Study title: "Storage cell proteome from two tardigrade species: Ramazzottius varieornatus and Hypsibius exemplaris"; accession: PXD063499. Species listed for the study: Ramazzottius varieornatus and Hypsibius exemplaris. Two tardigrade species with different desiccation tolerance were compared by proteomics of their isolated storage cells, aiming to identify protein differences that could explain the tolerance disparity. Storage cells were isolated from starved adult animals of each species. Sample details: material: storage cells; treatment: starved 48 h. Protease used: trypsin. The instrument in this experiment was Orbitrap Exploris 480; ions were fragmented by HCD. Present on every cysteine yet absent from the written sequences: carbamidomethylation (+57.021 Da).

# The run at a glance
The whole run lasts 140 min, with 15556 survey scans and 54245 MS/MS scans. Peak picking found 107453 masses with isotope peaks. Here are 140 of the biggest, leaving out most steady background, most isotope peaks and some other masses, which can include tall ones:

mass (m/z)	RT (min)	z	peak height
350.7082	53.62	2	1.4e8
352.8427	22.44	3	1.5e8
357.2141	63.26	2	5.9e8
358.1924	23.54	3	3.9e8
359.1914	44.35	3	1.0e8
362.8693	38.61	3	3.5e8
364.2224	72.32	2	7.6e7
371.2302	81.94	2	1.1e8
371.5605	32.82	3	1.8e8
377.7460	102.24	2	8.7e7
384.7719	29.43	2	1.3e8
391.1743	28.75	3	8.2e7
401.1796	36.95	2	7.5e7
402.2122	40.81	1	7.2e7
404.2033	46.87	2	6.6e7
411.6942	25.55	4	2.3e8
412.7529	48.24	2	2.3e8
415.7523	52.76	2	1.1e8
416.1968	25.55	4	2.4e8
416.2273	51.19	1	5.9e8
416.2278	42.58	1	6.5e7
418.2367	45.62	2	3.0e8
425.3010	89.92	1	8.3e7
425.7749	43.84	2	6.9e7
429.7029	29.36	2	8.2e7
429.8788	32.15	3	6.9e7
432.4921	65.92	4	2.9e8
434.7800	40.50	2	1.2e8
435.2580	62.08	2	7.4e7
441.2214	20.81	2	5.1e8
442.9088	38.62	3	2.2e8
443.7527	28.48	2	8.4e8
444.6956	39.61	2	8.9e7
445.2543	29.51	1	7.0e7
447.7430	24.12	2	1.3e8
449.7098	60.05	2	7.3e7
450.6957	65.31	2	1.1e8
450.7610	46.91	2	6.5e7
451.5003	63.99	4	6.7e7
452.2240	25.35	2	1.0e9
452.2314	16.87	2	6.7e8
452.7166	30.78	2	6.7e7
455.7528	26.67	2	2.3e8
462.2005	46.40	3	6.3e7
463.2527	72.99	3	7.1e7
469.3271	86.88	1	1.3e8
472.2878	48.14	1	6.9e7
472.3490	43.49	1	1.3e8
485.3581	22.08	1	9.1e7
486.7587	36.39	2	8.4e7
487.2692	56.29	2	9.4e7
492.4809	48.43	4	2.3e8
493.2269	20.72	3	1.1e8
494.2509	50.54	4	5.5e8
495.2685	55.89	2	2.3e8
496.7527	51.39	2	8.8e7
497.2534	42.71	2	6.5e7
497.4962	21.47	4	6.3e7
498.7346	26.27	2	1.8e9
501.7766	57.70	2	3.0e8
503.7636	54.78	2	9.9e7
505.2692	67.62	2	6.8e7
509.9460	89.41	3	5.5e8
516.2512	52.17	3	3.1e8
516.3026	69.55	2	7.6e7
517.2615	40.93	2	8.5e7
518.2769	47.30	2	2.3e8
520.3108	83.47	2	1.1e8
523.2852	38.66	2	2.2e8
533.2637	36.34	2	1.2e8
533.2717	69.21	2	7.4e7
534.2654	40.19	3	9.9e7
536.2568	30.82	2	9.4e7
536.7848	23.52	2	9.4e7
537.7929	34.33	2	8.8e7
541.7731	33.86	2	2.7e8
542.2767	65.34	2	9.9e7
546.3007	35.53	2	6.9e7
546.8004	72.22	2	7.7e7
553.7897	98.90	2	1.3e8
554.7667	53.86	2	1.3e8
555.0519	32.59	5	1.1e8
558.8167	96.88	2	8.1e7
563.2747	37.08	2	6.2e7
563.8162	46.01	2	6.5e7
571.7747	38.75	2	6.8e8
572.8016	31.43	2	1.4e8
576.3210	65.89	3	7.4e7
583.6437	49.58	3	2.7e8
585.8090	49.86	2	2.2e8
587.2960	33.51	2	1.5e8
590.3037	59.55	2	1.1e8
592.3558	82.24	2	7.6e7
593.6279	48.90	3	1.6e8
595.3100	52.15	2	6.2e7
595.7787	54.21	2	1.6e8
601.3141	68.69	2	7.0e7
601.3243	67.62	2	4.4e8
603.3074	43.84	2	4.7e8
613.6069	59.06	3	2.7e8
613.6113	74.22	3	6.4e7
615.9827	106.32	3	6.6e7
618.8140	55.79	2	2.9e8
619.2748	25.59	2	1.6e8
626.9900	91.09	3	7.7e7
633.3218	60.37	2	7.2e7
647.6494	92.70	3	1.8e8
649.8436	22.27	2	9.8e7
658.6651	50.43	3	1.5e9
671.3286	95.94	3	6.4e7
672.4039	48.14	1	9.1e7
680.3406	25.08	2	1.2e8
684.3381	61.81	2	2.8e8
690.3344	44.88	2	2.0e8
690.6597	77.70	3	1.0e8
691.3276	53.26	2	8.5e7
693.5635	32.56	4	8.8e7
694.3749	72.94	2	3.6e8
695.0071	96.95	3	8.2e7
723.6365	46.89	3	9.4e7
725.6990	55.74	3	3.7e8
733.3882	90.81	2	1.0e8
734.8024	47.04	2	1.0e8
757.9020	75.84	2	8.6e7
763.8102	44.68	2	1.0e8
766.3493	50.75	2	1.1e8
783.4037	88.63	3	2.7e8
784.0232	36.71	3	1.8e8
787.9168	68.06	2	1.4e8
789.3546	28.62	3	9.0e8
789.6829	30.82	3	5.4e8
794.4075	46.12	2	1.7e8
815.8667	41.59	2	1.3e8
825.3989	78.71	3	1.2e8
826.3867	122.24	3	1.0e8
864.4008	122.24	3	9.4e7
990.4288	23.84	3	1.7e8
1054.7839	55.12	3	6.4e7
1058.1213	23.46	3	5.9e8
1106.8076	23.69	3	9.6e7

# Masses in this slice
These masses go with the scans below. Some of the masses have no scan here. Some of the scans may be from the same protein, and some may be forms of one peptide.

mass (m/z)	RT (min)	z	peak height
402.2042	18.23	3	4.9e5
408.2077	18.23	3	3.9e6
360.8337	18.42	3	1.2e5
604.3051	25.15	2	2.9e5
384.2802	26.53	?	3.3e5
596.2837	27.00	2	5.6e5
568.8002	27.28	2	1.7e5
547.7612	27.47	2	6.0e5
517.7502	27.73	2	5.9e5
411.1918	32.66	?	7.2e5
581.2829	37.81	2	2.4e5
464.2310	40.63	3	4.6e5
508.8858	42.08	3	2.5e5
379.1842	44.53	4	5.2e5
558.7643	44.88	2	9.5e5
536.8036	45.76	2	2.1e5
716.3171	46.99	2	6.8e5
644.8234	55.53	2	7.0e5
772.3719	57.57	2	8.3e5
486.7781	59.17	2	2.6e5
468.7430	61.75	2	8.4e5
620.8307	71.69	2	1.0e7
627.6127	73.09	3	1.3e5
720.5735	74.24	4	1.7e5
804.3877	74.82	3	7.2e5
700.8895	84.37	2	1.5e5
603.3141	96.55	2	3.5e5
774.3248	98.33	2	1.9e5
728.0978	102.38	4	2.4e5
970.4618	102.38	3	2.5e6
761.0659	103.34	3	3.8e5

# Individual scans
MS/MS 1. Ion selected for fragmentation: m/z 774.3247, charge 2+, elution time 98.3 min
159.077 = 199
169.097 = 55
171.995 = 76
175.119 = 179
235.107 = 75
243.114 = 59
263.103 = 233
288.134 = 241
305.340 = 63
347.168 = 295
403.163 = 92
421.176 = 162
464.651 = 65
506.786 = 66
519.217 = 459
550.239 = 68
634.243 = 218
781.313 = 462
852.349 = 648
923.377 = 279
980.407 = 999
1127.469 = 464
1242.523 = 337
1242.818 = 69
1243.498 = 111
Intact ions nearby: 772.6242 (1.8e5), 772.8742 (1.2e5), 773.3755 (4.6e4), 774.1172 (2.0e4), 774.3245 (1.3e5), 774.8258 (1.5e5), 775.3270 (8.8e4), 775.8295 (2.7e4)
Candidates, best first:
1. GTFDFGAAFDGDGDR (99%)
Protein: phosphoglucomutase (alpha-D-glucose-1,6-bisphosphate-dependent) (RvY_19258-1, A0A1D1W9X9)
Assignments:
m/z 175.119: y1
m/z 347.168: y3
m/z 519.217: y5
m/z 634.243: y6
m/z 781.313: y7
m/z 852.349: y8
m/z 923.377: y9
m/z 980.407: y10
m/z 1127.469: y11
m/z 159.077: b2
m/z 421.176: b4
m/z 288.134: b3-H2O
m/z 403.163: b4-H2O
m/z 235.107: internal-FD-CO
m/z 263.103: internal-FD

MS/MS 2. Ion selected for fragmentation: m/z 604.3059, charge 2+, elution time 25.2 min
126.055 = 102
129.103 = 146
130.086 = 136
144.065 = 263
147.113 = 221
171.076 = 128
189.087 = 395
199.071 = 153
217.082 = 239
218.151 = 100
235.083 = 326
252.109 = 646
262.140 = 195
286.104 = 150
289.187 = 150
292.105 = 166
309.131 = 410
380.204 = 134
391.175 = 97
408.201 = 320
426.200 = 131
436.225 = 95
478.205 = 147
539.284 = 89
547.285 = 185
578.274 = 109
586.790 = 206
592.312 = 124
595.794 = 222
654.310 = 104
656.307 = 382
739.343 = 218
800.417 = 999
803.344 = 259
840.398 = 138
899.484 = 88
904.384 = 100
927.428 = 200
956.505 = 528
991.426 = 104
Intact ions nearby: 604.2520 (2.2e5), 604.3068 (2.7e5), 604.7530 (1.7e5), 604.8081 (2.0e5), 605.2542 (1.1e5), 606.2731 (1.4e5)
Candidates, best first:
1. NHGVPAEQIDK (99%)
Protein: Fe2OG dioxygenase domain-containing protein (RvY_10814-1, A0A1D1VE06)
Assignments:
m/z 147.113: y1
m/z 262.140: y2
m/z 800.417: y7
m/z 899.484: y8
m/z 956.505: y9
m/z 547.285: y10++
m/z 252.109: b2
m/z 309.131: b3
m/z 408.201: b4
m/z 129.103: y1-H2O
m/z 130.086: y1-NH3
m/z 235.083: b2-NH3
m/z 292.105: b3-NH3
m/z 391.175: b4-NH3
m/z 380.204: a4
m/z 595.794: prec-NH3++
m/z 426.200: internal-PAEQ
m/z 539.284: internal-PAEQI
m/z 654.310: internal-PAEQID

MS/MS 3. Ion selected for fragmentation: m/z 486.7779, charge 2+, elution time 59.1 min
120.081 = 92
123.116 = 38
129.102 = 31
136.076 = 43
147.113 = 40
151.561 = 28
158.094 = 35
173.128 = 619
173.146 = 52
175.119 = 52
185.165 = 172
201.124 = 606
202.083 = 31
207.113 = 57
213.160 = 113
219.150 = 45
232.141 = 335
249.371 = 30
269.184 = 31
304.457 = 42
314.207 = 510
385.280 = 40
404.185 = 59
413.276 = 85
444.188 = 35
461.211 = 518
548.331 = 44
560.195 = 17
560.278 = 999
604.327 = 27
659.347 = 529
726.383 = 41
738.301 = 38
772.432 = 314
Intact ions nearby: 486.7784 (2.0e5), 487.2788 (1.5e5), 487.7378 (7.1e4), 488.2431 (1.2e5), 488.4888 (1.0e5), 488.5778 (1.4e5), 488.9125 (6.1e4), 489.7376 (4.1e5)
Candidates, best first:
1. SLLVVGGDGR (99%)
Protein: phosphoglucomutase (alpha-D-glucose-1,6-bisphosphate-dependent) (RvY_19258-1, A0A1D1W9X9)
Assignments:
m/z 175.119: y1
m/z 232.141: y2
m/z 404.185: y4
m/z 461.211: y5
m/z 560.278: y6
m/z 659.347: y7
m/z 772.432: y8
m/z 201.124: b2
m/z 314.207: b3
m/z 413.276: b4
m/z 158.094: y1-NH3
m/z 444.188: y5-NH3
m/z 173.128: a2
m/z 385.280: a4
m/z 185.165: internal-LV-CO
m/z 213.160: internal-LV

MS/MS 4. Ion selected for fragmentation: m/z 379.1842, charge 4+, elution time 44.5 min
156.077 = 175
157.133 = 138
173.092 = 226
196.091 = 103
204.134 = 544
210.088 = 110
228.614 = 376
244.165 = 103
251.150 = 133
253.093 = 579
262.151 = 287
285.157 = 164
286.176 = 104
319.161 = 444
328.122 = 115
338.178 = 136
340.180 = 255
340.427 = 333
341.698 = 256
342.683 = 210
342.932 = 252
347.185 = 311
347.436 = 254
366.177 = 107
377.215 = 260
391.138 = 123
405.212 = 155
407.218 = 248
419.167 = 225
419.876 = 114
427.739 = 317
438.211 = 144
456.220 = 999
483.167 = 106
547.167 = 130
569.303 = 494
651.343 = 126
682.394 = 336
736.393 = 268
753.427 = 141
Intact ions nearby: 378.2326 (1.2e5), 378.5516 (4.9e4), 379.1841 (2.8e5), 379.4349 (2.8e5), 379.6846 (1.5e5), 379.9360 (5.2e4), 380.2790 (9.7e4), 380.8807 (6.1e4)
Candidates, best first:
1. M[Oxidation]M[Oxidation]DHLTALIHDGK (99%)
Protein: phosphoglucomutase (alpha-D-glucose-1,6-bisphosphate-dependent) (RvY_19258-1, A0A1D1W9X9)
Assignments:
m/z 204.134: y2
m/z 319.161: y3
m/z 456.220: y4
m/z 228.614: y4++
m/z 569.303: y5
m/z 285.157: y5++
m/z 682.394: y6
m/z 341.698: y6++
m/z 753.427: y7
m/z 377.215: y7++
m/z 427.739: y8++
m/z 407.218: y11+++
m/z 547.167: b4
m/z 438.211: y4-H2O
m/z 736.393: y7-NH3
m/z 483.167: b4-CH4SO
m/z 173.092: internal-TA
m/z 251.150: internal-HL
m/z 253.093: internal-DH
m/z 286.176: internal-LTA
m/z 366.177: internal-DHL

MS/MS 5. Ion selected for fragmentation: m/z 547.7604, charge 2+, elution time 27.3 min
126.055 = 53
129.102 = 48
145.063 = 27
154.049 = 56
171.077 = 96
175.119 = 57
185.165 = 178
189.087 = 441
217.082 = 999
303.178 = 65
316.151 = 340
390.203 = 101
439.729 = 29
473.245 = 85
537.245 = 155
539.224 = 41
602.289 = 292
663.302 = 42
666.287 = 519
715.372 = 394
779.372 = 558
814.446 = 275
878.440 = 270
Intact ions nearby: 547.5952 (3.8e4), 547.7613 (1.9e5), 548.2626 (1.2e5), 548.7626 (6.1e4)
Candidates, best first:
1. SEVIEM[Oxidation]SGAR (99%)
Protein: Ig-like domain-containing protein (RvY_01489-1, A0A1D1UK11)
Assignments:
m/z 175.119: y1
m/z 303.178: y3
m/z 537.245: y5
m/z 666.287: y6
m/z 779.372: y7
m/z 878.440: y8
m/z 217.082: b2
m/z 316.151: b3
m/z 473.245: y5-CH4SO
m/z 602.289: y6-CH4SO
m/z 715.372: y7-CH4SO
m/z 814.446: y8-CH4SO
m/z 189.087: a2
m/z 145.063: internal-SG

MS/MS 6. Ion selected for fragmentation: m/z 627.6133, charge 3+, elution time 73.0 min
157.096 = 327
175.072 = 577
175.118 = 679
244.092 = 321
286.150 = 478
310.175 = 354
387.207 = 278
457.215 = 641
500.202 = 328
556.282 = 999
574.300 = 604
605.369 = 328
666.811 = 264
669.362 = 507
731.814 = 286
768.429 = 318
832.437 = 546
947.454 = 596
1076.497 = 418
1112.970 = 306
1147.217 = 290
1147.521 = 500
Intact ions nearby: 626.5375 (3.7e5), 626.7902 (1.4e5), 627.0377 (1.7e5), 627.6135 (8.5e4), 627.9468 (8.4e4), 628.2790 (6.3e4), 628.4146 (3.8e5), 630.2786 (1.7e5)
Candidates, best first:
1. SSSSSNPSAEDYLVM[Oxidation]YK (99%)
Protein: AB hydrolase-1 domain-containing protein (RvY_04089-1, A0A1D1UR52)
Assignments:
m/z 310.175: y2
m/z 457.215: y3
m/z 556.282: y4
m/z 669.362: y5
m/z 832.437: y6
m/z 947.454: y7
m/z 1076.497: y8
m/z 1147.521: y9
m/z 175.072: b2
m/z 605.369: y5-CH4SO
m/z 768.429: y6-CH4SO
m/z 244.092: b3-H2O
m/z 500.202: internal-PSAED

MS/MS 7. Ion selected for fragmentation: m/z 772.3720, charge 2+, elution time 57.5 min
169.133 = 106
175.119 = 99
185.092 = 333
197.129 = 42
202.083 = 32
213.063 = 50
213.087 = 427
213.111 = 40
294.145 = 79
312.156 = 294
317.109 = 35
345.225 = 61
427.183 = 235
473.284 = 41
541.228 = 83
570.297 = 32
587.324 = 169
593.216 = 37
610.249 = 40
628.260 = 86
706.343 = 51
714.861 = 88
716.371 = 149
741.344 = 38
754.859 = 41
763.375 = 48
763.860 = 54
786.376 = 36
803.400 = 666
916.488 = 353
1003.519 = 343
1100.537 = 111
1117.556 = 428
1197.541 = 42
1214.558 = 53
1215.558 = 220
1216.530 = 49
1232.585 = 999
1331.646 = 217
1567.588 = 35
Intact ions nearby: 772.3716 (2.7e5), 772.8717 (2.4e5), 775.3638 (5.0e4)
Candidates, best first:
1. DPVDNSLSENQGIR (99%)
Protein: phosphoglucomutase (alpha-D-glucose-1,6-bisphosphate-dependent) (RvY_19258-1, A0A1D1W9X9)
Assignments:
m/z 175.119: y1
m/z 345.225: y3
m/z 473.284: y4
m/z 587.324: y5
m/z 716.371: y6
m/z 803.400: y7
m/z 916.488: y8
m/z 1003.519: y9
m/z 1117.556: y10
m/z 1232.585: y11
m/z 1331.646: y12
m/z 714.861: y13++
m/z 213.087: b2
m/z 312.156: b3
m/z 427.183: b4
m/z 541.228: b5
m/z 628.260: b6
m/z 741.344: b7
m/z 570.297: y5-NH3
m/z 786.376: y7-NH3
m/z 1100.537: y10-NH3
m/z 1215.558: y11-NH3
m/z 706.343: y13-NH3++
m/z 294.145: b3-H2O
m/z 610.249: b6-H2O
m/z 185.092: a2
m/z 763.375: prec-H2O++
m/z 763.860: prec-NH3++
m/z 169.133: internal-PV-CO
m/z 197.129: internal-PV
m/z 202.083: internal-NS
m/z 317.109: internal-DNS

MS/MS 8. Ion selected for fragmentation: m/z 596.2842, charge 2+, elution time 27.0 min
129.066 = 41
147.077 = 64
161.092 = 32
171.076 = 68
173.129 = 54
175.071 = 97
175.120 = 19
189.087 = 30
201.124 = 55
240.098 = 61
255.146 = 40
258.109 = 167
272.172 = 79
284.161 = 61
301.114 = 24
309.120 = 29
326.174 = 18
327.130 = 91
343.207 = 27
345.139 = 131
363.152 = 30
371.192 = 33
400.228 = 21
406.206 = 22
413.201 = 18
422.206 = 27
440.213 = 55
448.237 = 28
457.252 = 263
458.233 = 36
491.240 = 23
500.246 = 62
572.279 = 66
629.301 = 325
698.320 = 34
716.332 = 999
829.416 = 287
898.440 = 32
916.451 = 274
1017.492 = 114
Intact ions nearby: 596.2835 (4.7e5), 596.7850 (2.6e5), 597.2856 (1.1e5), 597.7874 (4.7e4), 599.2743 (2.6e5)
Candidates, best first:
1. SSTSLSGDGGAPR (99%)
Protein: AB hydrolase-1 domain-containing protein (RvY_04089-1, A0A1D1UR52)
Assignments:
m/z 175.120: y1
m/z 272.172: y2
m/z 343.207: y3
m/z 400.228: y4
m/z 457.252: y5
m/z 572.279: y6
m/z 629.301: y7
m/z 716.332: y8
m/z 829.416: y9
m/z 916.451: y10
m/z 1017.492: y11
m/z 175.071: b2
m/z 363.152: b4
m/z 255.146: y2-NH3
m/z 698.320: y8-H2O
m/z 406.206: y9-H2O++
m/z 898.440: y10-H2O
m/z 500.246: y11-H2O++
m/z 258.109: b3-H2O
m/z 345.139: b4-H2O
m/z 147.077: a2
m/z 129.066: internal-GA
m/z 161.092: internal-ST-CO
m/z 171.076: internal-ST-H2O
m/z 173.129: internal-SL-CO
m/z 189.087: internal-ST
m/z 201.124: internal-SL
m/z 301.114: internal-DGGA

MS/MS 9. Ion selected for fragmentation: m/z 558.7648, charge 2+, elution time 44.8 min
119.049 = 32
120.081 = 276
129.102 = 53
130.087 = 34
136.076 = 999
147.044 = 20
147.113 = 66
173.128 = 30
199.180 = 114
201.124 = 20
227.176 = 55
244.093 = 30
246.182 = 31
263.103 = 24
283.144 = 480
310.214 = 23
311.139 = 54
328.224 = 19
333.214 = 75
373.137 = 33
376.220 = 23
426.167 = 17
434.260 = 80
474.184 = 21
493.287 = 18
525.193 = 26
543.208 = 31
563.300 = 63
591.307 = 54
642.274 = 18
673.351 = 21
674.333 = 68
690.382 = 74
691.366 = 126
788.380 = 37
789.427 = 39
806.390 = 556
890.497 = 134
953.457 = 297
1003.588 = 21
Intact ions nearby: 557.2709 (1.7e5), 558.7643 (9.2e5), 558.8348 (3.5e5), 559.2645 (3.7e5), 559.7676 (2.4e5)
Candidates, best first:
1. YFDQETSVK (99%)
Protein: Fe2OG dioxygenase domain-containing protein (RvY_10814-1, A0A1D1VE06)
Assignments:
m/z 147.113: y1
m/z 246.182: y2
m/z 333.214: y3
m/z 434.260: y4
m/z 563.300: y5
m/z 691.366: y6
m/z 806.390: y7
m/z 953.457: y8
m/z 311.139: b2
m/z 426.167: b3
m/z 129.102: y1-H2O
m/z 130.087: y1-NH3
m/z 673.351: y6-H2O
m/z 674.333: y6-NH3
m/z 788.380: y7-H2O
m/z 283.144: a2
m/z 244.093: internal-DQ
m/z 263.103: internal-FD
m/z 373.137: internal-DQE
m/z 474.184: internal-DQET
m/z 120.081: F immonium
m/z 136.076: Y immonium

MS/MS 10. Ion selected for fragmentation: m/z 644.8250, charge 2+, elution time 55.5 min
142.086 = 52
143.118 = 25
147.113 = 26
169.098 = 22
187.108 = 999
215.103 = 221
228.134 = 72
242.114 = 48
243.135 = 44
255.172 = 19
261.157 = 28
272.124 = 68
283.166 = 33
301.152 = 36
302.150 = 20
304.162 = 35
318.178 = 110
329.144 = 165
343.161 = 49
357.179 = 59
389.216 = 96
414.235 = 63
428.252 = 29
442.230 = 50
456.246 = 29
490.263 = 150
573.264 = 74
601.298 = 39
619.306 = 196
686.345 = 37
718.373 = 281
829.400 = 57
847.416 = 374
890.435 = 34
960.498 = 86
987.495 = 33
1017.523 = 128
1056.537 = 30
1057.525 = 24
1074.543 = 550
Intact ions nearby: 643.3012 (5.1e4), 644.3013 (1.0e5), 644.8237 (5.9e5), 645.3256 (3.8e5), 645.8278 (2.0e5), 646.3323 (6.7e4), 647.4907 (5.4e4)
Candidates, best first:
1. DVGGLEVETAGNK (99%)
Protein: Fe2OG dioxygenase domain-containing protein (RvY_10814-1, A0A1D1VE06)
Assignments:
m/z 147.113: y1
m/z 261.157: y2
m/z 318.178: y3
m/z 389.216: y4
m/z 490.263: y5
m/z 619.306: y6
m/z 718.373: y7
m/z 847.416: y8
m/z 960.498: y9
m/z 1017.523: y10
m/z 1074.543: y11
m/z 215.103: b2
m/z 272.124: b3
m/z 329.144: b4
m/z 442.230: b5
m/z 301.152: y3-NH3
m/z 601.298: y6-H2O
m/z 829.400: y8-H2O
m/z 1056.537: y11-H2O
m/z 1057.525: y11-NH3
m/z 187.108: a2
m/z 414.235: a5
m/z 228.134: internal-GGL
m/z 243.135: internal-LE
m/z 357.179: internal-GGLE

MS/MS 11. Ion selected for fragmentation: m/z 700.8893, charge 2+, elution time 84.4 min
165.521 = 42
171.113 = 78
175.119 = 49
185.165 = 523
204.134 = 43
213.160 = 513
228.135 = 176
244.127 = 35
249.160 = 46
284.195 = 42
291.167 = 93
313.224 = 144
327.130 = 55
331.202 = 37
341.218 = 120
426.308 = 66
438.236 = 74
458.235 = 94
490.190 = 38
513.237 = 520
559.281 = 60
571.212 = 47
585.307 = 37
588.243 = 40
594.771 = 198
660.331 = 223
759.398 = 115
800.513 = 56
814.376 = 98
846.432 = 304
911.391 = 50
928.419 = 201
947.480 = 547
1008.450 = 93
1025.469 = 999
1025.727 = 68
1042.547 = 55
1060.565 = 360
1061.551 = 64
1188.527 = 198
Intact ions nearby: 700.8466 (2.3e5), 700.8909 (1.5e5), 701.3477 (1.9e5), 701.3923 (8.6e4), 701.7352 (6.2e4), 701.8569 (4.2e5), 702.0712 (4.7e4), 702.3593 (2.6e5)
Candidates, best first:
1. GLGLLTSVTTPGER (99%)
Protein: AB hydrolase-1 domain-containing protein (RvY_04089-1, A0A1D1UR52)
Assignments:
m/z 175.119: y1
m/z 458.235: y4
m/z 559.281: y5
m/z 660.331: y6
m/z 759.398: y7
m/z 846.432: y8
m/z 947.480: y9
m/z 1060.565: y10
m/z 171.113: b2
m/z 228.135: b3
m/z 341.218: b4
m/z 1042.547: y10-H2O
m/z 313.224: a4
m/z 284.195: internal-LGL
Likely also present: VLYPNDNFFSGK/2 at m/z 700.85, with y2 204.134, b2 213.160, y3 291.167, y4 438.236, y5 585.307, y7 814.376, y8 928.419, y9 1025.469, y10 1188.527

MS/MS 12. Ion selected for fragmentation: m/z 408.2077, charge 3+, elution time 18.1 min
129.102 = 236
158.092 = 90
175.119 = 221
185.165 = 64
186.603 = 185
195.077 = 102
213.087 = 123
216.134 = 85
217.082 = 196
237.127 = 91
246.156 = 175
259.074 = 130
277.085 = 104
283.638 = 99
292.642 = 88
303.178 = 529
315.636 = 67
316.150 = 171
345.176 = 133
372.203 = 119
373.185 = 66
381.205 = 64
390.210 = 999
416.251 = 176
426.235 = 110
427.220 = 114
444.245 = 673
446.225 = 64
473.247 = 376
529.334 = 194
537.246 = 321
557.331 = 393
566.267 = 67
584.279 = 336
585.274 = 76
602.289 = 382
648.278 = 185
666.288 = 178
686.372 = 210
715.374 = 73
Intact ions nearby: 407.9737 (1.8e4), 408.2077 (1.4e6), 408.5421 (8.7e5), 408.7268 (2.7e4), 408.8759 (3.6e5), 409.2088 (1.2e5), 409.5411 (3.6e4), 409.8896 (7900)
Compared with scan 5, this peptide measures about 128.10 Da heavier. Shared peaks include that scan's y1, y3, y5 and y6. Shifted by that mass: scan 5's b2 to 345.176 (b3 here), b3 to 444.245 (b4 here).
Candidates, best first:
1. KSEVIEM[Oxidation]SGAR (99%)
Protein: Ig-like domain-containing protein (RvY_01489-1, A0A1D1UK11)
Assignments:
m/z 175.119: y1
m/z 246.156: y2
m/z 303.178: y3
m/z 390.210: y4
m/z 537.246: y5
m/z 666.288: y6
m/z 216.134: b2
m/z 345.176: b3
m/z 444.245: b4
m/z 557.331: b5
m/z 686.372: b6
m/z 158.092: y1-NH3
m/z 372.203: y4-H2O
m/z 373.185: y4-NH3
m/z 186.603: y4-H2O++
m/z 473.247: y5-CH4SO
m/z 602.289: y6-CH4SO
m/z 648.278: y6-H2O
m/z 715.374: y7-CH4SO
m/z 426.235: b4-H2O
m/z 427.220: b4-NH3
m/z 416.251: a4
m/z 529.334: a5
m/z 217.082: internal-SE
m/z 259.074: internal-EM[Oxidation]-H2O
m/z 277.085: internal-EM[Oxidation]
m/z 316.150: internal-SEV

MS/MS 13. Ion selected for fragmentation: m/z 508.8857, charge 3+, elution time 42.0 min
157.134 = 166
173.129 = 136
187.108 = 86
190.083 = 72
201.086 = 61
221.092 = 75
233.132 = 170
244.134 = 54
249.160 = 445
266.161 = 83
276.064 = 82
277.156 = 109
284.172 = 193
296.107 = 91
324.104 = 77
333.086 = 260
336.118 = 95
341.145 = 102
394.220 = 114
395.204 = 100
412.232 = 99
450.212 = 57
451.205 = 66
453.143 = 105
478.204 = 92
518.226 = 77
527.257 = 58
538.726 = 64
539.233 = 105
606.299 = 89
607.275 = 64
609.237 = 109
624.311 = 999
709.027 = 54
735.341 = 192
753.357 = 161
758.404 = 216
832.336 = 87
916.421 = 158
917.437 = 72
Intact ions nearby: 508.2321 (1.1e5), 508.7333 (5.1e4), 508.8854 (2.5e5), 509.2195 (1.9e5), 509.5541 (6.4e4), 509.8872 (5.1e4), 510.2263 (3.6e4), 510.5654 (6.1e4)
Candidates, best first:
1. LYGDCYEPDQHK (99%)
Protein: phosphoglucomutase (alpha-D-glucose-1,6-bisphosphate-dependent) (RvY_19258-1, A0A1D1W9X9)
Assignments:
m/z 284.172: y2
m/z 412.232: y3
m/z 527.257: y4
m/z 624.311: y5
m/z 753.357: y6
m/z 916.421: y7
m/z 538.726: y8++
m/z 277.156: b2
m/z 609.237: b5
m/z 266.161: y2-H2O
m/z 394.220: y3-H2O
m/z 395.204: y3-NH3
m/z 606.299: y5-H2O
m/z 607.275: y5-NH3
m/z 735.341: y6-H2O
m/z 249.160: a2
m/z 221.092: internal-YG
m/z 276.064: internal-DC
m/z 296.107: internal-CY-CO
m/z 324.104: internal-CY
m/z 333.086: internal-GDC
m/z 336.118: internal-YGD
m/z 341.145: internal-PDQ
m/z 453.143: internal-CYE
m/z 478.204: internal-PDQH

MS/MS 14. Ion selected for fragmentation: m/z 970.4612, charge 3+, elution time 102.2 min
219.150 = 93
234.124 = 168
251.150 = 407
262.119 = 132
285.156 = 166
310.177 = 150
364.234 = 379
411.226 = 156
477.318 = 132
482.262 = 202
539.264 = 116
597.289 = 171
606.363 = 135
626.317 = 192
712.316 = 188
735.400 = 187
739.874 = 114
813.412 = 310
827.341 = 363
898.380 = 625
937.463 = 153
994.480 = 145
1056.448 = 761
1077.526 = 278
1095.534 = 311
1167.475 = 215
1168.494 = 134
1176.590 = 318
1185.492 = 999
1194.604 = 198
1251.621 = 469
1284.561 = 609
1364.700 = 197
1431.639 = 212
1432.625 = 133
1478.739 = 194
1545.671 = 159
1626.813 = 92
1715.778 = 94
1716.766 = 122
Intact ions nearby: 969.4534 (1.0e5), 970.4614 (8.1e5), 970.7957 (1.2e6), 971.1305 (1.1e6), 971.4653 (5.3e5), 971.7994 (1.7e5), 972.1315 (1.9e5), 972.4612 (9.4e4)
Candidates, best first:
1. LHIIEESDGTVGLNFVESAADDDATYK (99%)
Protein: Ig-like domain-containing protein (RvY_01489-1, A0A1D1UK11)
Assignments:
m/z 310.177: y2
m/z 411.226: y3
m/z 482.262: y4
m/z 597.289: y5
m/z 712.316: y6
m/z 827.341: y7
m/z 898.380: y8
m/z 1056.448: y10
m/z 1185.492: y11
m/z 1284.561: y12
m/z 1431.639: y13
m/z 1545.671: y14
m/z 1715.778: y16
m/z 251.150: b2
m/z 364.234: b3
m/z 477.318: b4
m/z 606.363: b5
m/z 735.400: b6
m/z 937.463: b8
m/z 994.480: b9
m/z 1095.534: b10
m/z 1194.604: b11
m/z 1251.621: b12
m/z 626.317: b12++
m/z 1364.700: b13
m/z 1478.739: b14
m/z 739.874: b14++
m/z 813.412: b15++
m/z 1167.475: y11-H2O
m/z 1077.526: b10-H2O
m/z 539.264: b10-H2O++
m/z 1176.590: b11-H2O
m/z 234.124: internal-NF-CO
m/z 262.119: internal-NF
m/z 285.156: internal-GLN
m/z 1716.766: y16 M+1

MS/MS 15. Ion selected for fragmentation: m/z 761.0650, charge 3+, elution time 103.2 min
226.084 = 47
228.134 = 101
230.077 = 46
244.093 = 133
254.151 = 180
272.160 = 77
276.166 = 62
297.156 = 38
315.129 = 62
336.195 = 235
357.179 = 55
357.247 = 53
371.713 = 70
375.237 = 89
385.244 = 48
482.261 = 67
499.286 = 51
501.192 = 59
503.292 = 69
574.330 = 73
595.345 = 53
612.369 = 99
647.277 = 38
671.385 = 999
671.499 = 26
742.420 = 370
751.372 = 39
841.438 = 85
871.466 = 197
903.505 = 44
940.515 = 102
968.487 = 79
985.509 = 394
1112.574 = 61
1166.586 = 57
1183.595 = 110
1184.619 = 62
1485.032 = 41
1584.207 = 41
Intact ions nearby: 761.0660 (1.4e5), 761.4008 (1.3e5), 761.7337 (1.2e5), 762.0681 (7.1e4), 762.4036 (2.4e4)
Candidates, best first:
1. ASLLNIDNVGDALNEAPAQVTR (99%)
Protein: AB hydrolase-1 domain-containing protein (RvY_04089-1, A0A1D1UR52)
Assignments:
m/z 276.166: y2
m/z 375.237: y3
m/z 503.292: y4
m/z 574.330: y5
m/z 671.385: y6
m/z 336.195: y6++
m/z 742.420: y7
m/z 371.713: y7++
m/z 871.466: y8
m/z 985.509: y9
m/z 272.160: b3
m/z 385.244: b4
m/z 499.286: b5
m/z 612.369: b6
m/z 841.438: b8
m/z 940.515: b9
m/z 1183.595: b12
m/z 968.487: y9-NH3
m/z 254.151: b3-H2O
m/z 482.261: b5-NH3
m/z 595.345: b6-NH3
m/z 357.247: a4
m/z 226.084: internal-NE-H2O
m/z 228.134: internal-LN
m/z 230.077: internal-DN
m/z 244.093: internal-NE
m/z 297.156: internal-PAQ
m/z 315.129: internal-NEA
m/z 357.179: internal-LNE

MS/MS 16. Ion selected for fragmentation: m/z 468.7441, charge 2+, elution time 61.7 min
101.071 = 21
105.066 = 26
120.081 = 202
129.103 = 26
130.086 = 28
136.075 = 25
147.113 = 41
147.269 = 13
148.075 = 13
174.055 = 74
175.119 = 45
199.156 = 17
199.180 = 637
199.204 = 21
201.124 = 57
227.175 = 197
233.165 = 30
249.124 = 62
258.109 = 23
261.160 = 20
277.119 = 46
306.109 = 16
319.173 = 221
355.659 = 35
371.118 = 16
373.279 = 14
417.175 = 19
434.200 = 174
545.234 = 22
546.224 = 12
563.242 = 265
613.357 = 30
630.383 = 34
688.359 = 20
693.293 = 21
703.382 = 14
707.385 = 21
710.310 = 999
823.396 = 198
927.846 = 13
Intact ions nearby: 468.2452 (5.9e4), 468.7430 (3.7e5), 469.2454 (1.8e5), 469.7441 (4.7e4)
Candidates, best first:
1. LLFEDGSR (99%)
Protein: phosphoglucomutase (alpha-D-glucose-1,6-bisphosphate-dependent) (RvY_19258-1, A0A1D1W9X9)
Assignments:
m/z 175.119: y1
m/z 319.173: y3
m/z 434.200: y4
m/z 563.242: y5
m/z 710.310: y6
m/z 355.659: y6++
m/z 823.396: y7
m/z 227.175: b2
m/z 417.175: y4-NH3
m/z 545.234: y5-H2O
m/z 199.180: a2
m/z 233.165: internal-LF-CO
m/z 249.124: internal-FE-CO
m/z 261.160: internal-LF
m/z 277.119: internal-FE
m/z 120.081: F immonium

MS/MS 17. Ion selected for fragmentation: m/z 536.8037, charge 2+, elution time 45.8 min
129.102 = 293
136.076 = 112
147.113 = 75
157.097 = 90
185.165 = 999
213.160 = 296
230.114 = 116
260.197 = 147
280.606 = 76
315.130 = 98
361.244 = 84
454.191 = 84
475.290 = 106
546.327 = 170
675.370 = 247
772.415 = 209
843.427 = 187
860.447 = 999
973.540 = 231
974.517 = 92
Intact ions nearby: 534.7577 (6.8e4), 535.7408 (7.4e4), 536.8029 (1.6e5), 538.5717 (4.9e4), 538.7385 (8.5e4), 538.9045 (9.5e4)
Candidates, best first: no confident match

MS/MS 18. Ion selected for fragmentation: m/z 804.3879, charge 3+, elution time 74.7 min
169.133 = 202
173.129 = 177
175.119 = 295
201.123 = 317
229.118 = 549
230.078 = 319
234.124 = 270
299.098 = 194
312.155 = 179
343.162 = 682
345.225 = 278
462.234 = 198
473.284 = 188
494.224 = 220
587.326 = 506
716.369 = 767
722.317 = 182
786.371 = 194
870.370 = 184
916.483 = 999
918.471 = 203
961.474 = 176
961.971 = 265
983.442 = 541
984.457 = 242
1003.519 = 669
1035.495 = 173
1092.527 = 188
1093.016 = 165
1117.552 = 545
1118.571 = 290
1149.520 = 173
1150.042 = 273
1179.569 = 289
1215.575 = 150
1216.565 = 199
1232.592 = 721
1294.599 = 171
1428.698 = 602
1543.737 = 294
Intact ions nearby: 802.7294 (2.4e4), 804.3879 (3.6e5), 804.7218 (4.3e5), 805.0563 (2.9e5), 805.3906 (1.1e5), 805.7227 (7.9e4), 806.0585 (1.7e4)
Relative to scan 7, this peptide measures about 867.41 Da heavier. Recurring here: that scan's y3, y4, y5, y6, y8, y9, y10 and y11. Moved by the same mass: that scan's b3 to 1179.569 (b10 here), b4 to 1294.599 (b11 here).
Candidates, best first:
1. IDNFSYKDPVDNSLSENQGIR (99%)
Protein: phosphoglucomutase (alpha-D-glucose-1,6-bisphosphate-dependent) (RvY_19258-1, A0A1D1W9X9)
Assignments:
m/z 175.119: y1
m/z 345.225: y3
m/z 473.284: y4
m/z 587.326: y5
m/z 716.369: y6
m/z 916.483: y8
m/z 1003.519: y9
m/z 1117.552: y10
m/z 1232.592: y11
m/z 1428.698: y13
m/z 1543.737: y14
m/z 961.474: y17++
m/z 229.118: b2
m/z 343.162: b3
m/z 983.442: b8
m/z 1179.569: b10
m/z 1294.599: b11
m/z 786.371: y7-NH3
m/z 722.317: b6-H2O
m/z 201.123: a2
m/z 230.078: internal-DN
m/z 312.155: internal-DPV
m/z 494.224: internal-SYKD
m/z 961.971: y17++ M+1

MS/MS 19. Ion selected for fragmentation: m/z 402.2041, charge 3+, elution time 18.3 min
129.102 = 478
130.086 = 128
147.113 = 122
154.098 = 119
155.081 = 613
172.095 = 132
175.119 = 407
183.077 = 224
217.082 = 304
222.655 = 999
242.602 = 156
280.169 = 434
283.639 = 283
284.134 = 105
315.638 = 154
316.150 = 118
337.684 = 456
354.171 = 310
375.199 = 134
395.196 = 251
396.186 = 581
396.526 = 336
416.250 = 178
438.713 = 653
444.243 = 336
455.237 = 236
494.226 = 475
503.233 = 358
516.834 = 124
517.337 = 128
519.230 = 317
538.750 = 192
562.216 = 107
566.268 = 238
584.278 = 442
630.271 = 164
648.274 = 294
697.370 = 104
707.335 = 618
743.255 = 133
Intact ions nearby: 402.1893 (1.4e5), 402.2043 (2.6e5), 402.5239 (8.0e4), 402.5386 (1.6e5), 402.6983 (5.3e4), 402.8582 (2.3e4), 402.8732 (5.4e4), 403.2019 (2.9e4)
Relative to scan 12, the neutral mass is about 18.01 Da lighter. Recurring here: scan 12's b4 and y1. Shifted by that mass: that scan's y5 to 519.230, y6 to 648.274.
Candidates, best first:
1. KSEVIEM[Oxidation]S[Dehydrated]GAR (80%)
2. KSEVIE[Dehydrated]M[Oxidation]SGAR (5%)
Localization is not certain.
Protein: Ig-like domain-containing protein (RvY_01489-1, A0A1D1UK11)
Assignments (first sequence):
m/z 175.119: y1
m/z 519.230: y5
m/z 648.274: y6
m/z 538.750: y10++
m/z 444.243: b4
m/z 455.237: y5-CH4SO
m/z 584.278: y6-CH4SO
m/z 630.271: y6-H2O
m/z 315.638: y6-H2O++
m/z 416.250: a4
m/z 396.526: prec-NH3+++

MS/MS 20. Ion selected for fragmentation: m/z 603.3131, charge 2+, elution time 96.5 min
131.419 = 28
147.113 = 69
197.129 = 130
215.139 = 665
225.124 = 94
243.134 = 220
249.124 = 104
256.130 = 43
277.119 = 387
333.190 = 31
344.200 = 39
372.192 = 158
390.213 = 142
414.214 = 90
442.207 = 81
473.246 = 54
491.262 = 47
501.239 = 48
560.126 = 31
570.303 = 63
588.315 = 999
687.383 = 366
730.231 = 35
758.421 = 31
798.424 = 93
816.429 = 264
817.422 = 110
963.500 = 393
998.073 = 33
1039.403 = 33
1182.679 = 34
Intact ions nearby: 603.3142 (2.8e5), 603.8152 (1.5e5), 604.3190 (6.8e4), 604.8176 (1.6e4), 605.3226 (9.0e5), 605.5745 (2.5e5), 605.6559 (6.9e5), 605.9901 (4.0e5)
Candidates, best first:
1. ELFEVPTGWK (99%)
Protein: phosphoglucomutase (alpha-D-glucose-1,6-bisphosphate-dependent) (RvY_19258-1, A0A1D1W9X9)
Assignments:
m/z 147.113: y1
m/z 333.190: y2
m/z 390.213: y3
m/z 491.262: y4
m/z 588.315: y5
m/z 687.383: y6
m/z 963.500: y8
m/z 243.134: b2
m/z 473.246: y4-H2O
m/z 570.303: y5-H2O
m/z 798.424: y7-H2O
m/z 225.124: b2-H2O
m/z 372.192: b3-H2O
m/z 501.239: b4-H2O
m/z 215.139: a2
m/z 197.129: internal-VP
m/z 249.124: internal-FE-CO
m/z 256.130: internal-PTG
m/z 277.119: internal-FE
m/z 442.207: internal-PTGW

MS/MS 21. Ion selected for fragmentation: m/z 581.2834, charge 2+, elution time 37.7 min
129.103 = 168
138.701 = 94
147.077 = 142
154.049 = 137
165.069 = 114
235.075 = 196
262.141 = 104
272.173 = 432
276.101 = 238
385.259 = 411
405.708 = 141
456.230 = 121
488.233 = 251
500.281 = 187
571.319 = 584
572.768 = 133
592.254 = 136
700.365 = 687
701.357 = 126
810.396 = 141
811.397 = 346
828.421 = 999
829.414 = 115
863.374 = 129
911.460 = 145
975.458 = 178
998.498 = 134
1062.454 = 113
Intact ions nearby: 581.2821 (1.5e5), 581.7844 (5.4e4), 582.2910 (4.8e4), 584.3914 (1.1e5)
Candidates, best first:
1. VSM[Oxidation]QEADLPR (99%)
Protein: AB hydrolase-1 domain-containing protein (RvY_04089-1, A0A1D1UR52)
Assignments:
m/z 272.173: y2
m/z 385.259: y3
m/z 500.281: y4
m/z 571.319: y5
m/z 700.365: y6
m/z 828.421: y7
m/z 975.458: y8
m/z 488.233: y8++
m/z 811.397: y7-NH3
m/z 405.708: y7-H2O++
m/z 911.460: y8-CH4SO
m/z 456.230: y8-CH4SO++
m/z 998.498: y9-CH4SO
m/z 572.768: prec-NH3++
m/z 235.075: internal-SM[Oxidation]
m/z 276.101: internal-M[Oxidation]Q

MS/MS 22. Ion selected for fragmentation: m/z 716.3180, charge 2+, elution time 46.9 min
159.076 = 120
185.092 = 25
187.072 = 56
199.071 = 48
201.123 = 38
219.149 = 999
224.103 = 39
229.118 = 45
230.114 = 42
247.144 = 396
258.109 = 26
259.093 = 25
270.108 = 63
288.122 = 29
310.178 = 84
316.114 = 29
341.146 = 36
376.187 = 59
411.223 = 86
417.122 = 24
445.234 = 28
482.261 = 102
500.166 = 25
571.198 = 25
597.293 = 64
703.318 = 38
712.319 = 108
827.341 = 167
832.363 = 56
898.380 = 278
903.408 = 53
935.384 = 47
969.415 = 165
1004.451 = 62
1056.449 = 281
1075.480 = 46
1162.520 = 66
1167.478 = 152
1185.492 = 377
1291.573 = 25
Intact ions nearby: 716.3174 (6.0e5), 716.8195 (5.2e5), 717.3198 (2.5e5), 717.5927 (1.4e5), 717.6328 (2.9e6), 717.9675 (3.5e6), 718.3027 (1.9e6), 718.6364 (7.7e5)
Against scan 14, this peptide measures about 1477.74 Da lighter. Shared peaks include that scan's y3, y4, y5, y6, y7, y8, y10 and y11.
Candidates, best first:
1. FVESAADDDATYK (99%)
Protein: Ig-like domain-containing protein (RvY_01489-1, A0A1D1UK11)
Assignments:
m/z 310.178: y2
m/z 411.223: y3
m/z 482.261: y4
m/z 597.293: y5
m/z 712.319: y6
m/z 827.341: y7
m/z 898.380: y8
m/z 969.415: y9
m/z 1056.449: y10
m/z 1185.492: y11
m/z 247.144: b2
m/z 376.187: b3
m/z 1167.478: y11-H2O
m/z 219.149: a2
m/z 159.076: internal-SA
m/z 187.072: internal-AD
m/z 201.123: internal-VE-CO
m/z 229.118: internal-VE
m/z 230.114: internal-SAA
m/z 258.109: internal-AAD
m/z 270.108: internal-ESA-H2O
m/z 288.122: internal-ESA

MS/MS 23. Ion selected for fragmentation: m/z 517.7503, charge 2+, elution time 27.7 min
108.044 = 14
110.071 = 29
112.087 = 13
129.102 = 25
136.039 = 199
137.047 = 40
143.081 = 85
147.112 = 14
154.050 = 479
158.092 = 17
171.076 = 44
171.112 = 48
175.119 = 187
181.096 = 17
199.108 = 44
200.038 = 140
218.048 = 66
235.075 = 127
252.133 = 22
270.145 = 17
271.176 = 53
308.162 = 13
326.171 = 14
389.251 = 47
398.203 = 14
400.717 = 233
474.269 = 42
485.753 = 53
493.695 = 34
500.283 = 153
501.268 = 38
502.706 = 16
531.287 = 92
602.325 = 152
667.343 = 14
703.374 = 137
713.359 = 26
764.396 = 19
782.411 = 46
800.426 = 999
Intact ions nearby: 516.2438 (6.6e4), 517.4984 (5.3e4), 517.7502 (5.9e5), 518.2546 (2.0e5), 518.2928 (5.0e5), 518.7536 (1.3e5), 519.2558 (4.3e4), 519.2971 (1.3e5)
Candidates, best first:
1. SM[Oxidation]PTAGAIDR (98%)
Protein: phosphoglucomutase (alpha-D-glucose-1,6-bisphosphate-dependent) (RvY_19258-1, A0A1D1W9X9)
Assignments:
m/z 175.119: y1
m/z 474.269: y4
m/z 531.287: y5
m/z 602.325: y6
m/z 703.374: y7
m/z 800.426: y8
m/z 400.717: y8++
m/z 235.075: b2
m/z 158.092: y1-NH3
m/z 782.411: y8-H2O
m/z 171.076: b2-CH4SO
m/z 485.753: prec-CH4SO++
m/z 171.112: internal-PT-CO
m/z 181.096: internal-PT-H2O
m/z 199.108: internal-PT
m/z 252.133: internal-PTA-H2O
m/z 270.145: internal-PTA
m/z 398.203: internal-PTAGA
m/z 112.087: R-NH3 immonium

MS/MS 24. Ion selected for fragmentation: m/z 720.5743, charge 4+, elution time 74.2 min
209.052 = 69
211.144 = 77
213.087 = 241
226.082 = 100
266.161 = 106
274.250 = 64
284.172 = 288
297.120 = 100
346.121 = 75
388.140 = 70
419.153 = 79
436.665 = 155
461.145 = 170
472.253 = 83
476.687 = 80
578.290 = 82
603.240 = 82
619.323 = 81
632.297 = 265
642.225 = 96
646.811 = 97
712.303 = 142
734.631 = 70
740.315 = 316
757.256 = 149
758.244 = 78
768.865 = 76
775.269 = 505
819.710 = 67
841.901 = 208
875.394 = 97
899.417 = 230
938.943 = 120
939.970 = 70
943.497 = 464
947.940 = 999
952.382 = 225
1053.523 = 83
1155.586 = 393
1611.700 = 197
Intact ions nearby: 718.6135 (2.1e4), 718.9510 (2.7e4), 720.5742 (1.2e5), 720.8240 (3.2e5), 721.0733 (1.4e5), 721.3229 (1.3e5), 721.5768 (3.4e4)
Candidates, best first:
1. ENACNADPLPDFGGEHPDPNLTYAHK (90%)
Protein: phosphoglucomutase (alpha-D-glucose-1,6-bisphosphate-dependent) (RvY_19258-1, A0A1D1W9X9)
Assignments:
m/z 284.172: y2
m/z 619.323: y5
m/z 943.497: y8
m/z 472.253: y8++
m/z 1155.586: y10
m/z 578.290: y10++
m/z 841.901: y15++
m/z 899.417: y16++
m/z 947.940: y17++
m/z 632.297: y17+++
m/z 775.269: b7
m/z 266.161: y2-H2O
m/z 938.943: y17-H2O++
m/z 226.082: b2-H2O
m/z 297.120: b3-H2O
m/z 642.225: b6-H2O
m/z 757.256: b7-H2O
m/z 758.244: b7-NH3
m/z 211.144: internal-PL
m/z 213.087: internal-DP
m/z 346.121: internal-NAC
m/z 461.145: internal-CNAD
m/z 603.240: internal-PDFGGE

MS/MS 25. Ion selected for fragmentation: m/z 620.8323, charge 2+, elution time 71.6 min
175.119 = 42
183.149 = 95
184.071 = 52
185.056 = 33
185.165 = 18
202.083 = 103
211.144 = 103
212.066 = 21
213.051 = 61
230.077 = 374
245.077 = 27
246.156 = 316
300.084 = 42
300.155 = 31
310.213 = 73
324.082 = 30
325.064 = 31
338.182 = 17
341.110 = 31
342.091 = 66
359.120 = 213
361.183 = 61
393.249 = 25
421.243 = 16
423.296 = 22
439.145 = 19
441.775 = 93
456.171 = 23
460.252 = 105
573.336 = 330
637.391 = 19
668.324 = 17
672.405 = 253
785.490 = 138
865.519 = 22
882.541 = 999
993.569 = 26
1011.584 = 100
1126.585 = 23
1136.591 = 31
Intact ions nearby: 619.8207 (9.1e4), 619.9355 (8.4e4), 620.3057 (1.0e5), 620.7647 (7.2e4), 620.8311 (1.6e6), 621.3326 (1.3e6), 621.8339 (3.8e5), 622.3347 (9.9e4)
Candidates, best first:
1. NDEPLVIVDAR (99%)
Protein: Ig-like domain-containing protein (RvY_01489-1, A0A1D1UK11)
Assignments:
m/z 175.119: y1
m/z 246.156: y2
m/z 361.183: y3
m/z 460.252: y4
m/z 573.336: y5
m/z 672.405: y6
m/z 785.490: y7
m/z 393.249: y7++
m/z 882.541: y8
m/z 441.775: y8++
m/z 1011.584: y9
m/z 230.077: b2
m/z 359.120: b3
m/z 456.171: b4
m/z 668.324: b6
m/z 865.519: y8-NH3
m/z 993.569: y9-H2O
m/z 212.066: b2-H2O
m/z 213.051: b2-NH3
m/z 341.110: b3-H2O
m/z 342.091: b3-NH3
m/z 439.145: b4-NH3
m/z 202.083: a2
m/z 183.149: internal-PL-CO
m/z 211.144: internal-PL
m/z 245.077: internal-DE
m/z 310.213: internal-PLV
m/z 423.296: internal-PLVI
m/z 637.391: internal-PLVIVD

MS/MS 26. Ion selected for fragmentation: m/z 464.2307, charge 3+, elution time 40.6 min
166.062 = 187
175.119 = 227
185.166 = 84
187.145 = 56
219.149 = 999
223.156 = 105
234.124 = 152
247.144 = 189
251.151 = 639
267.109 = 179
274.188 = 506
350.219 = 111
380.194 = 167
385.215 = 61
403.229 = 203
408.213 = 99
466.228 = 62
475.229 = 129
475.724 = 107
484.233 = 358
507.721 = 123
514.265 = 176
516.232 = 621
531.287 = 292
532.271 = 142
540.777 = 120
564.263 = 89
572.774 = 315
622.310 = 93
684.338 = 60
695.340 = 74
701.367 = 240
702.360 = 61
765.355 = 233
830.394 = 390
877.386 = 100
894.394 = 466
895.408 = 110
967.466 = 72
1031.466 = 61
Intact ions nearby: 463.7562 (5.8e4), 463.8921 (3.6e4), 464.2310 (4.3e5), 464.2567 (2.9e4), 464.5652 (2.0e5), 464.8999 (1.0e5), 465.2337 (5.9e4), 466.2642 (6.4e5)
Candidates, best first:
1. FVLHESM[Oxidation]QEVR (99%)
Protein: AB hydrolase-1 domain-containing protein (RvY_04089-1, A0A1D1UR52)
Assignments:
m/z 175.119: y1
m/z 274.188: y2
m/z 403.229: y3
m/z 531.287: y4
m/z 765.355: y6
m/z 894.394: y7
m/z 1031.466: y8
m/z 516.232: y8++
m/z 572.774: y9++
m/z 622.310: y10++
m/z 247.144: b2
m/z 385.215: y3-H2O
m/z 514.265: y4-NH3
m/z 830.394: y7-CH4SO
m/z 484.233: y8-CH4SO++
m/z 507.721: y8-NH3++
m/z 540.777: y9-CH4SO++
m/z 564.263: y9-NH3++
m/z 219.149: a2
m/z 223.156: internal-LH-CO
m/z 251.151: internal-LH
m/z 267.109: internal-HE
m/z 350.219: internal-VLH
m/z 380.194: internal-LHE

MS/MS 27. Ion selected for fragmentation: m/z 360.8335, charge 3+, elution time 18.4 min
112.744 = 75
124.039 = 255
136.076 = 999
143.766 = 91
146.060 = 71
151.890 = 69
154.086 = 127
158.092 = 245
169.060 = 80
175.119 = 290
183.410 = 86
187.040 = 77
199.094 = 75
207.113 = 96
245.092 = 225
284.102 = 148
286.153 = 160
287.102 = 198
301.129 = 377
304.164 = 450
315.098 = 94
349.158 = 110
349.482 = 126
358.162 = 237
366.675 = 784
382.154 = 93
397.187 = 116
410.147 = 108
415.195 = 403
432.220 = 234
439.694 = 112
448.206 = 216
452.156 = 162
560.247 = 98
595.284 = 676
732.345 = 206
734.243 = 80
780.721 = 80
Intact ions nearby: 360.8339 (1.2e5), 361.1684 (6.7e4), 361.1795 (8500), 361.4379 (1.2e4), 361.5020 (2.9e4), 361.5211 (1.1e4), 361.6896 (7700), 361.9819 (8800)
Candidates, best first:
1. NAYHYQER (99%)
Protein: Fe2OG dioxygenase domain-containing protein (RvY_10814-1, A0A1D1VE06)
Assignments:
m/z 175.119: y1
m/z 304.164: y2
m/z 432.220: y3
m/z 595.284: y4
m/z 732.345: y5
m/z 366.675: y5++
m/z 448.206: y6++
m/z 286.153: y2-H2O
m/z 415.195: y3-NH3
m/z 358.162: y5-NH3++
m/z 439.694: y6-NH3++
m/z 169.060: b2-NH3
m/z 158.092: a2
m/z 301.129: internal-YH
m/z 136.076: Y immonium

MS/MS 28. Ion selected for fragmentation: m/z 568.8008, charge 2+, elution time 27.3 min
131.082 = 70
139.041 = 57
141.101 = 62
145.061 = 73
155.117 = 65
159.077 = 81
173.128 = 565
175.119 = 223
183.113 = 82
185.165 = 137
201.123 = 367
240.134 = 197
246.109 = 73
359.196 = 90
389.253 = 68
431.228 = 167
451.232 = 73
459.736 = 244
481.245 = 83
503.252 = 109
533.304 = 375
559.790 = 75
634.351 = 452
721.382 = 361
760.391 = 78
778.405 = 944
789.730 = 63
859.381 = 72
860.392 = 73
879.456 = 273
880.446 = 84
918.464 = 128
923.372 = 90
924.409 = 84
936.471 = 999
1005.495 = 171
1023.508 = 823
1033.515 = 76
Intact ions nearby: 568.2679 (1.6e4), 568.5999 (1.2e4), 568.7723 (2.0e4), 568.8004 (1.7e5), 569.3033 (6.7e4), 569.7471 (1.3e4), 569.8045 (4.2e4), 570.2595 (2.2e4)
Candidates, best first:
1. LSGTGSTGSTIR (75%)
2. ISGTGSTGSTIR (20%)
The sequence fits with Ile and with Leu.
Protein: phosphoglucomutase (alpha-D-glucose-1,6-bisphosphate-dependent) (RvY_19258-1, A0A1D1W9X9)
Assignments (first sequence):
m/z 175.119: y1
m/z 389.253: y3
m/z 533.304: y5
m/z 634.351: y6
m/z 721.382: y7
m/z 778.405: y8
m/z 879.456: y9
m/z 936.471: y10
m/z 1023.508: y11
m/z 201.123: b2
m/z 359.196: b4
m/z 503.252: b6
m/z 760.391: y8-H2O
m/z 431.228: y9-H2O++
m/z 918.464: y10-H2O
m/z 459.736: y10-H2O++
m/z 1005.495: y11-H2O
m/z 183.113: b2-H2O
m/z 240.134: b3-H2O
m/z 173.128: a2
m/z 559.790: prec-H2O++
m/z 131.082: internal-GT-CO
m/z 145.061: internal-SG
m/z 159.077: internal-GT
m/z 246.109: internal-SGT

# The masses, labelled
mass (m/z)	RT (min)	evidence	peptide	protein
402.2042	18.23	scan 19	KSEVIEM[Oxidation]S[Dehydrated]GAR (site uncertain)	Ig-like domain-containing protein (A0A1D1UK11)
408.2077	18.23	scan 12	KSEVIEM[Oxidation]SGAR	Ig-like domain-containing protein (A0A1D1UK11)
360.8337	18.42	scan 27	NAYHYQER	Fe2OG dioxygenase domain-containing protein (A0A1D1VE06)
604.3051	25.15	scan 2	NHGVPAEQIDK	Fe2OG dioxygenase domain-containing protein (A0A1D1VE06)
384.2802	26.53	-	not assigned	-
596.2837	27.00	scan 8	SSTSLSGDGGAPR	AB hydrolase-1 domain-containing protein (A0A1D1UR52)
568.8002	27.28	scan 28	LSGTGSTGSTIR (I or L uncertain)	phosphoglucomutase (alpha-D-glucose-1,6-bisphosphate-dependent) (A0A1D1W9X9)
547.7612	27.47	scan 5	SEVIEM[Oxidation]SGAR	Ig-like domain-containing protein (A0A1D1UK11)
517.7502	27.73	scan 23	SM[Oxidation]PTAGAIDR	phosphoglucomutase (alpha-D-glucose-1,6-bisphosphate-dependent) (A0A1D1W9X9)
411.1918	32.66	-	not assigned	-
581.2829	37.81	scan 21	VSM[Oxidation]QEADLPR	AB hydrolase-1 domain-containing protein (A0A1D1UR52)
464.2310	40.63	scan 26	FVLHESM[Oxidation]QEVR	AB hydrolase-1 domain-containing protein (A0A1D1UR52)
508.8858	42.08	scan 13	LYGDCYEPDQHK	phosphoglucomutase (alpha-D-glucose-1,6-bisphosphate-dependent) (A0A1D1W9X9)
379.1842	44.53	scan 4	M[Oxidation]M[Oxidation]DHLTALIHDGK	phosphoglucomutase (alpha-D-glucose-1,6-bisphosphate-dependent) (A0A1D1W9X9)
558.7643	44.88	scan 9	YFDQETSVK	Fe2OG dioxygenase domain-containing protein (A0A1D1VE06)
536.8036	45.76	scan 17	not assigned	-
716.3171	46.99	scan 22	FVESAADDDATYK	Ig-like domain-containing protein (A0A1D1UK11)
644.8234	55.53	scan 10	DVGGLEVETAGNK	Fe2OG dioxygenase domain-containing protein (A0A1D1VE06)
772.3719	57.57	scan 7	DPVDNSLSENQGIR	phosphoglucomutase (alpha-D-glucose-1,6-bisphosphate-dependent) (A0A1D1W9X9)
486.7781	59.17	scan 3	SLLVVGGDGR	phosphoglucomutase (alpha-D-glucose-1,6-bisphosphate-dependent) (A0A1D1W9X9)
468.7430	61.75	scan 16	LLFEDGSR	phosphoglucomutase (alpha-D-glucose-1,6-bisphosphate-dependent) (A0A1D1W9X9)
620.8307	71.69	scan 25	NDEPLVIVDAR	Ig-like domain-containing protein (A0A1D1UK11)
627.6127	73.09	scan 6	SSSSSNPSAEDYLVM[Oxidation]YK	AB hydrolase-1 domain-containing protein (A0A1D1UR52)
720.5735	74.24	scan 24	ENACNADPLPDFGGEHPDPNLTYAHK	phosphoglucomutase (alpha-D-glucose-1,6-bisphosphate-dependent) (A0A1D1W9X9)
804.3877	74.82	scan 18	IDNFSYKDPVDNSLSENQGIR	phosphoglucomutase (alpha-D-glucose-1,6-bisphosphate-dependent) (A0A1D1W9X9)
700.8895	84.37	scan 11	GLGLLTSVTTPGER	AB hydrolase-1 domain-containing protein (A0A1D1UR52)
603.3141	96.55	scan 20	ELFEVPTGWK	phosphoglucomutase (alpha-D-glucose-1,6-bisphosphate-dependent) (A0A1D1W9X9)
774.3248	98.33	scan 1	GTFDFGAAFDGDGDR	phosphoglucomutase (alpha-D-glucose-1,6-bisphosphate-dependent) (A0A1D1W9X9)
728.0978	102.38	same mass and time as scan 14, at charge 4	LHIIEESDGTVGLNFVESAADDDATYK	Ig-like domain-containing protein (A0A1D1UK11)
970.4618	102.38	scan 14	LHIIEESDGTVGLNFVESAADDDATYK	Ig-like domain-containing protein (A0A1D1UK11)
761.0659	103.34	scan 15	ASLLNIDNVGDALNEAPAQVTR	AB hydrolase-1 domain-containing protein (A0A1D1UR52)

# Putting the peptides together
- Scans 1, 3, 4, 7, 13, 16, 18, 20, 23, 24 and 28: 11 peptides of phosphoglucomutase (alpha-D-glucose-1,6-bisphosphate-dependent) (RvY_19258-1, A0A1D1W9X9). These scans cover residues 56-65, 249-274, 282-296, 337-346, 354-363, 445-457, 475-503 and 508-531 of its 566 residues.
- Scans 2, 9, 10 and 27: 4 peptides of Fe2OG dioxygenase domain-containing protein (RvY_10814-1, A0A1D1VE06). These scans cover residues 38-48, 56-64, 206-218 and 303-310 of its 323 residues.
- Scans 5, 12, 14, 19, 22 and 25: 5 peptides of Ig-like domain-containing protein (RvY_01489-1, A0A1D1UK11). These scans cover residues 14-24, 42-52 and 56-82 of its 112 residues.
- Scans 6, 8, 11, 15, 21 and 26: 6 peptides of AB hydrolase-1 domain-containing protein (RvY_04089-1, A0A1D1UR52). These scans cover residues 54-64, 165-181, 264-285, 293-306, 309-321 and 324-333 of its 348 residues.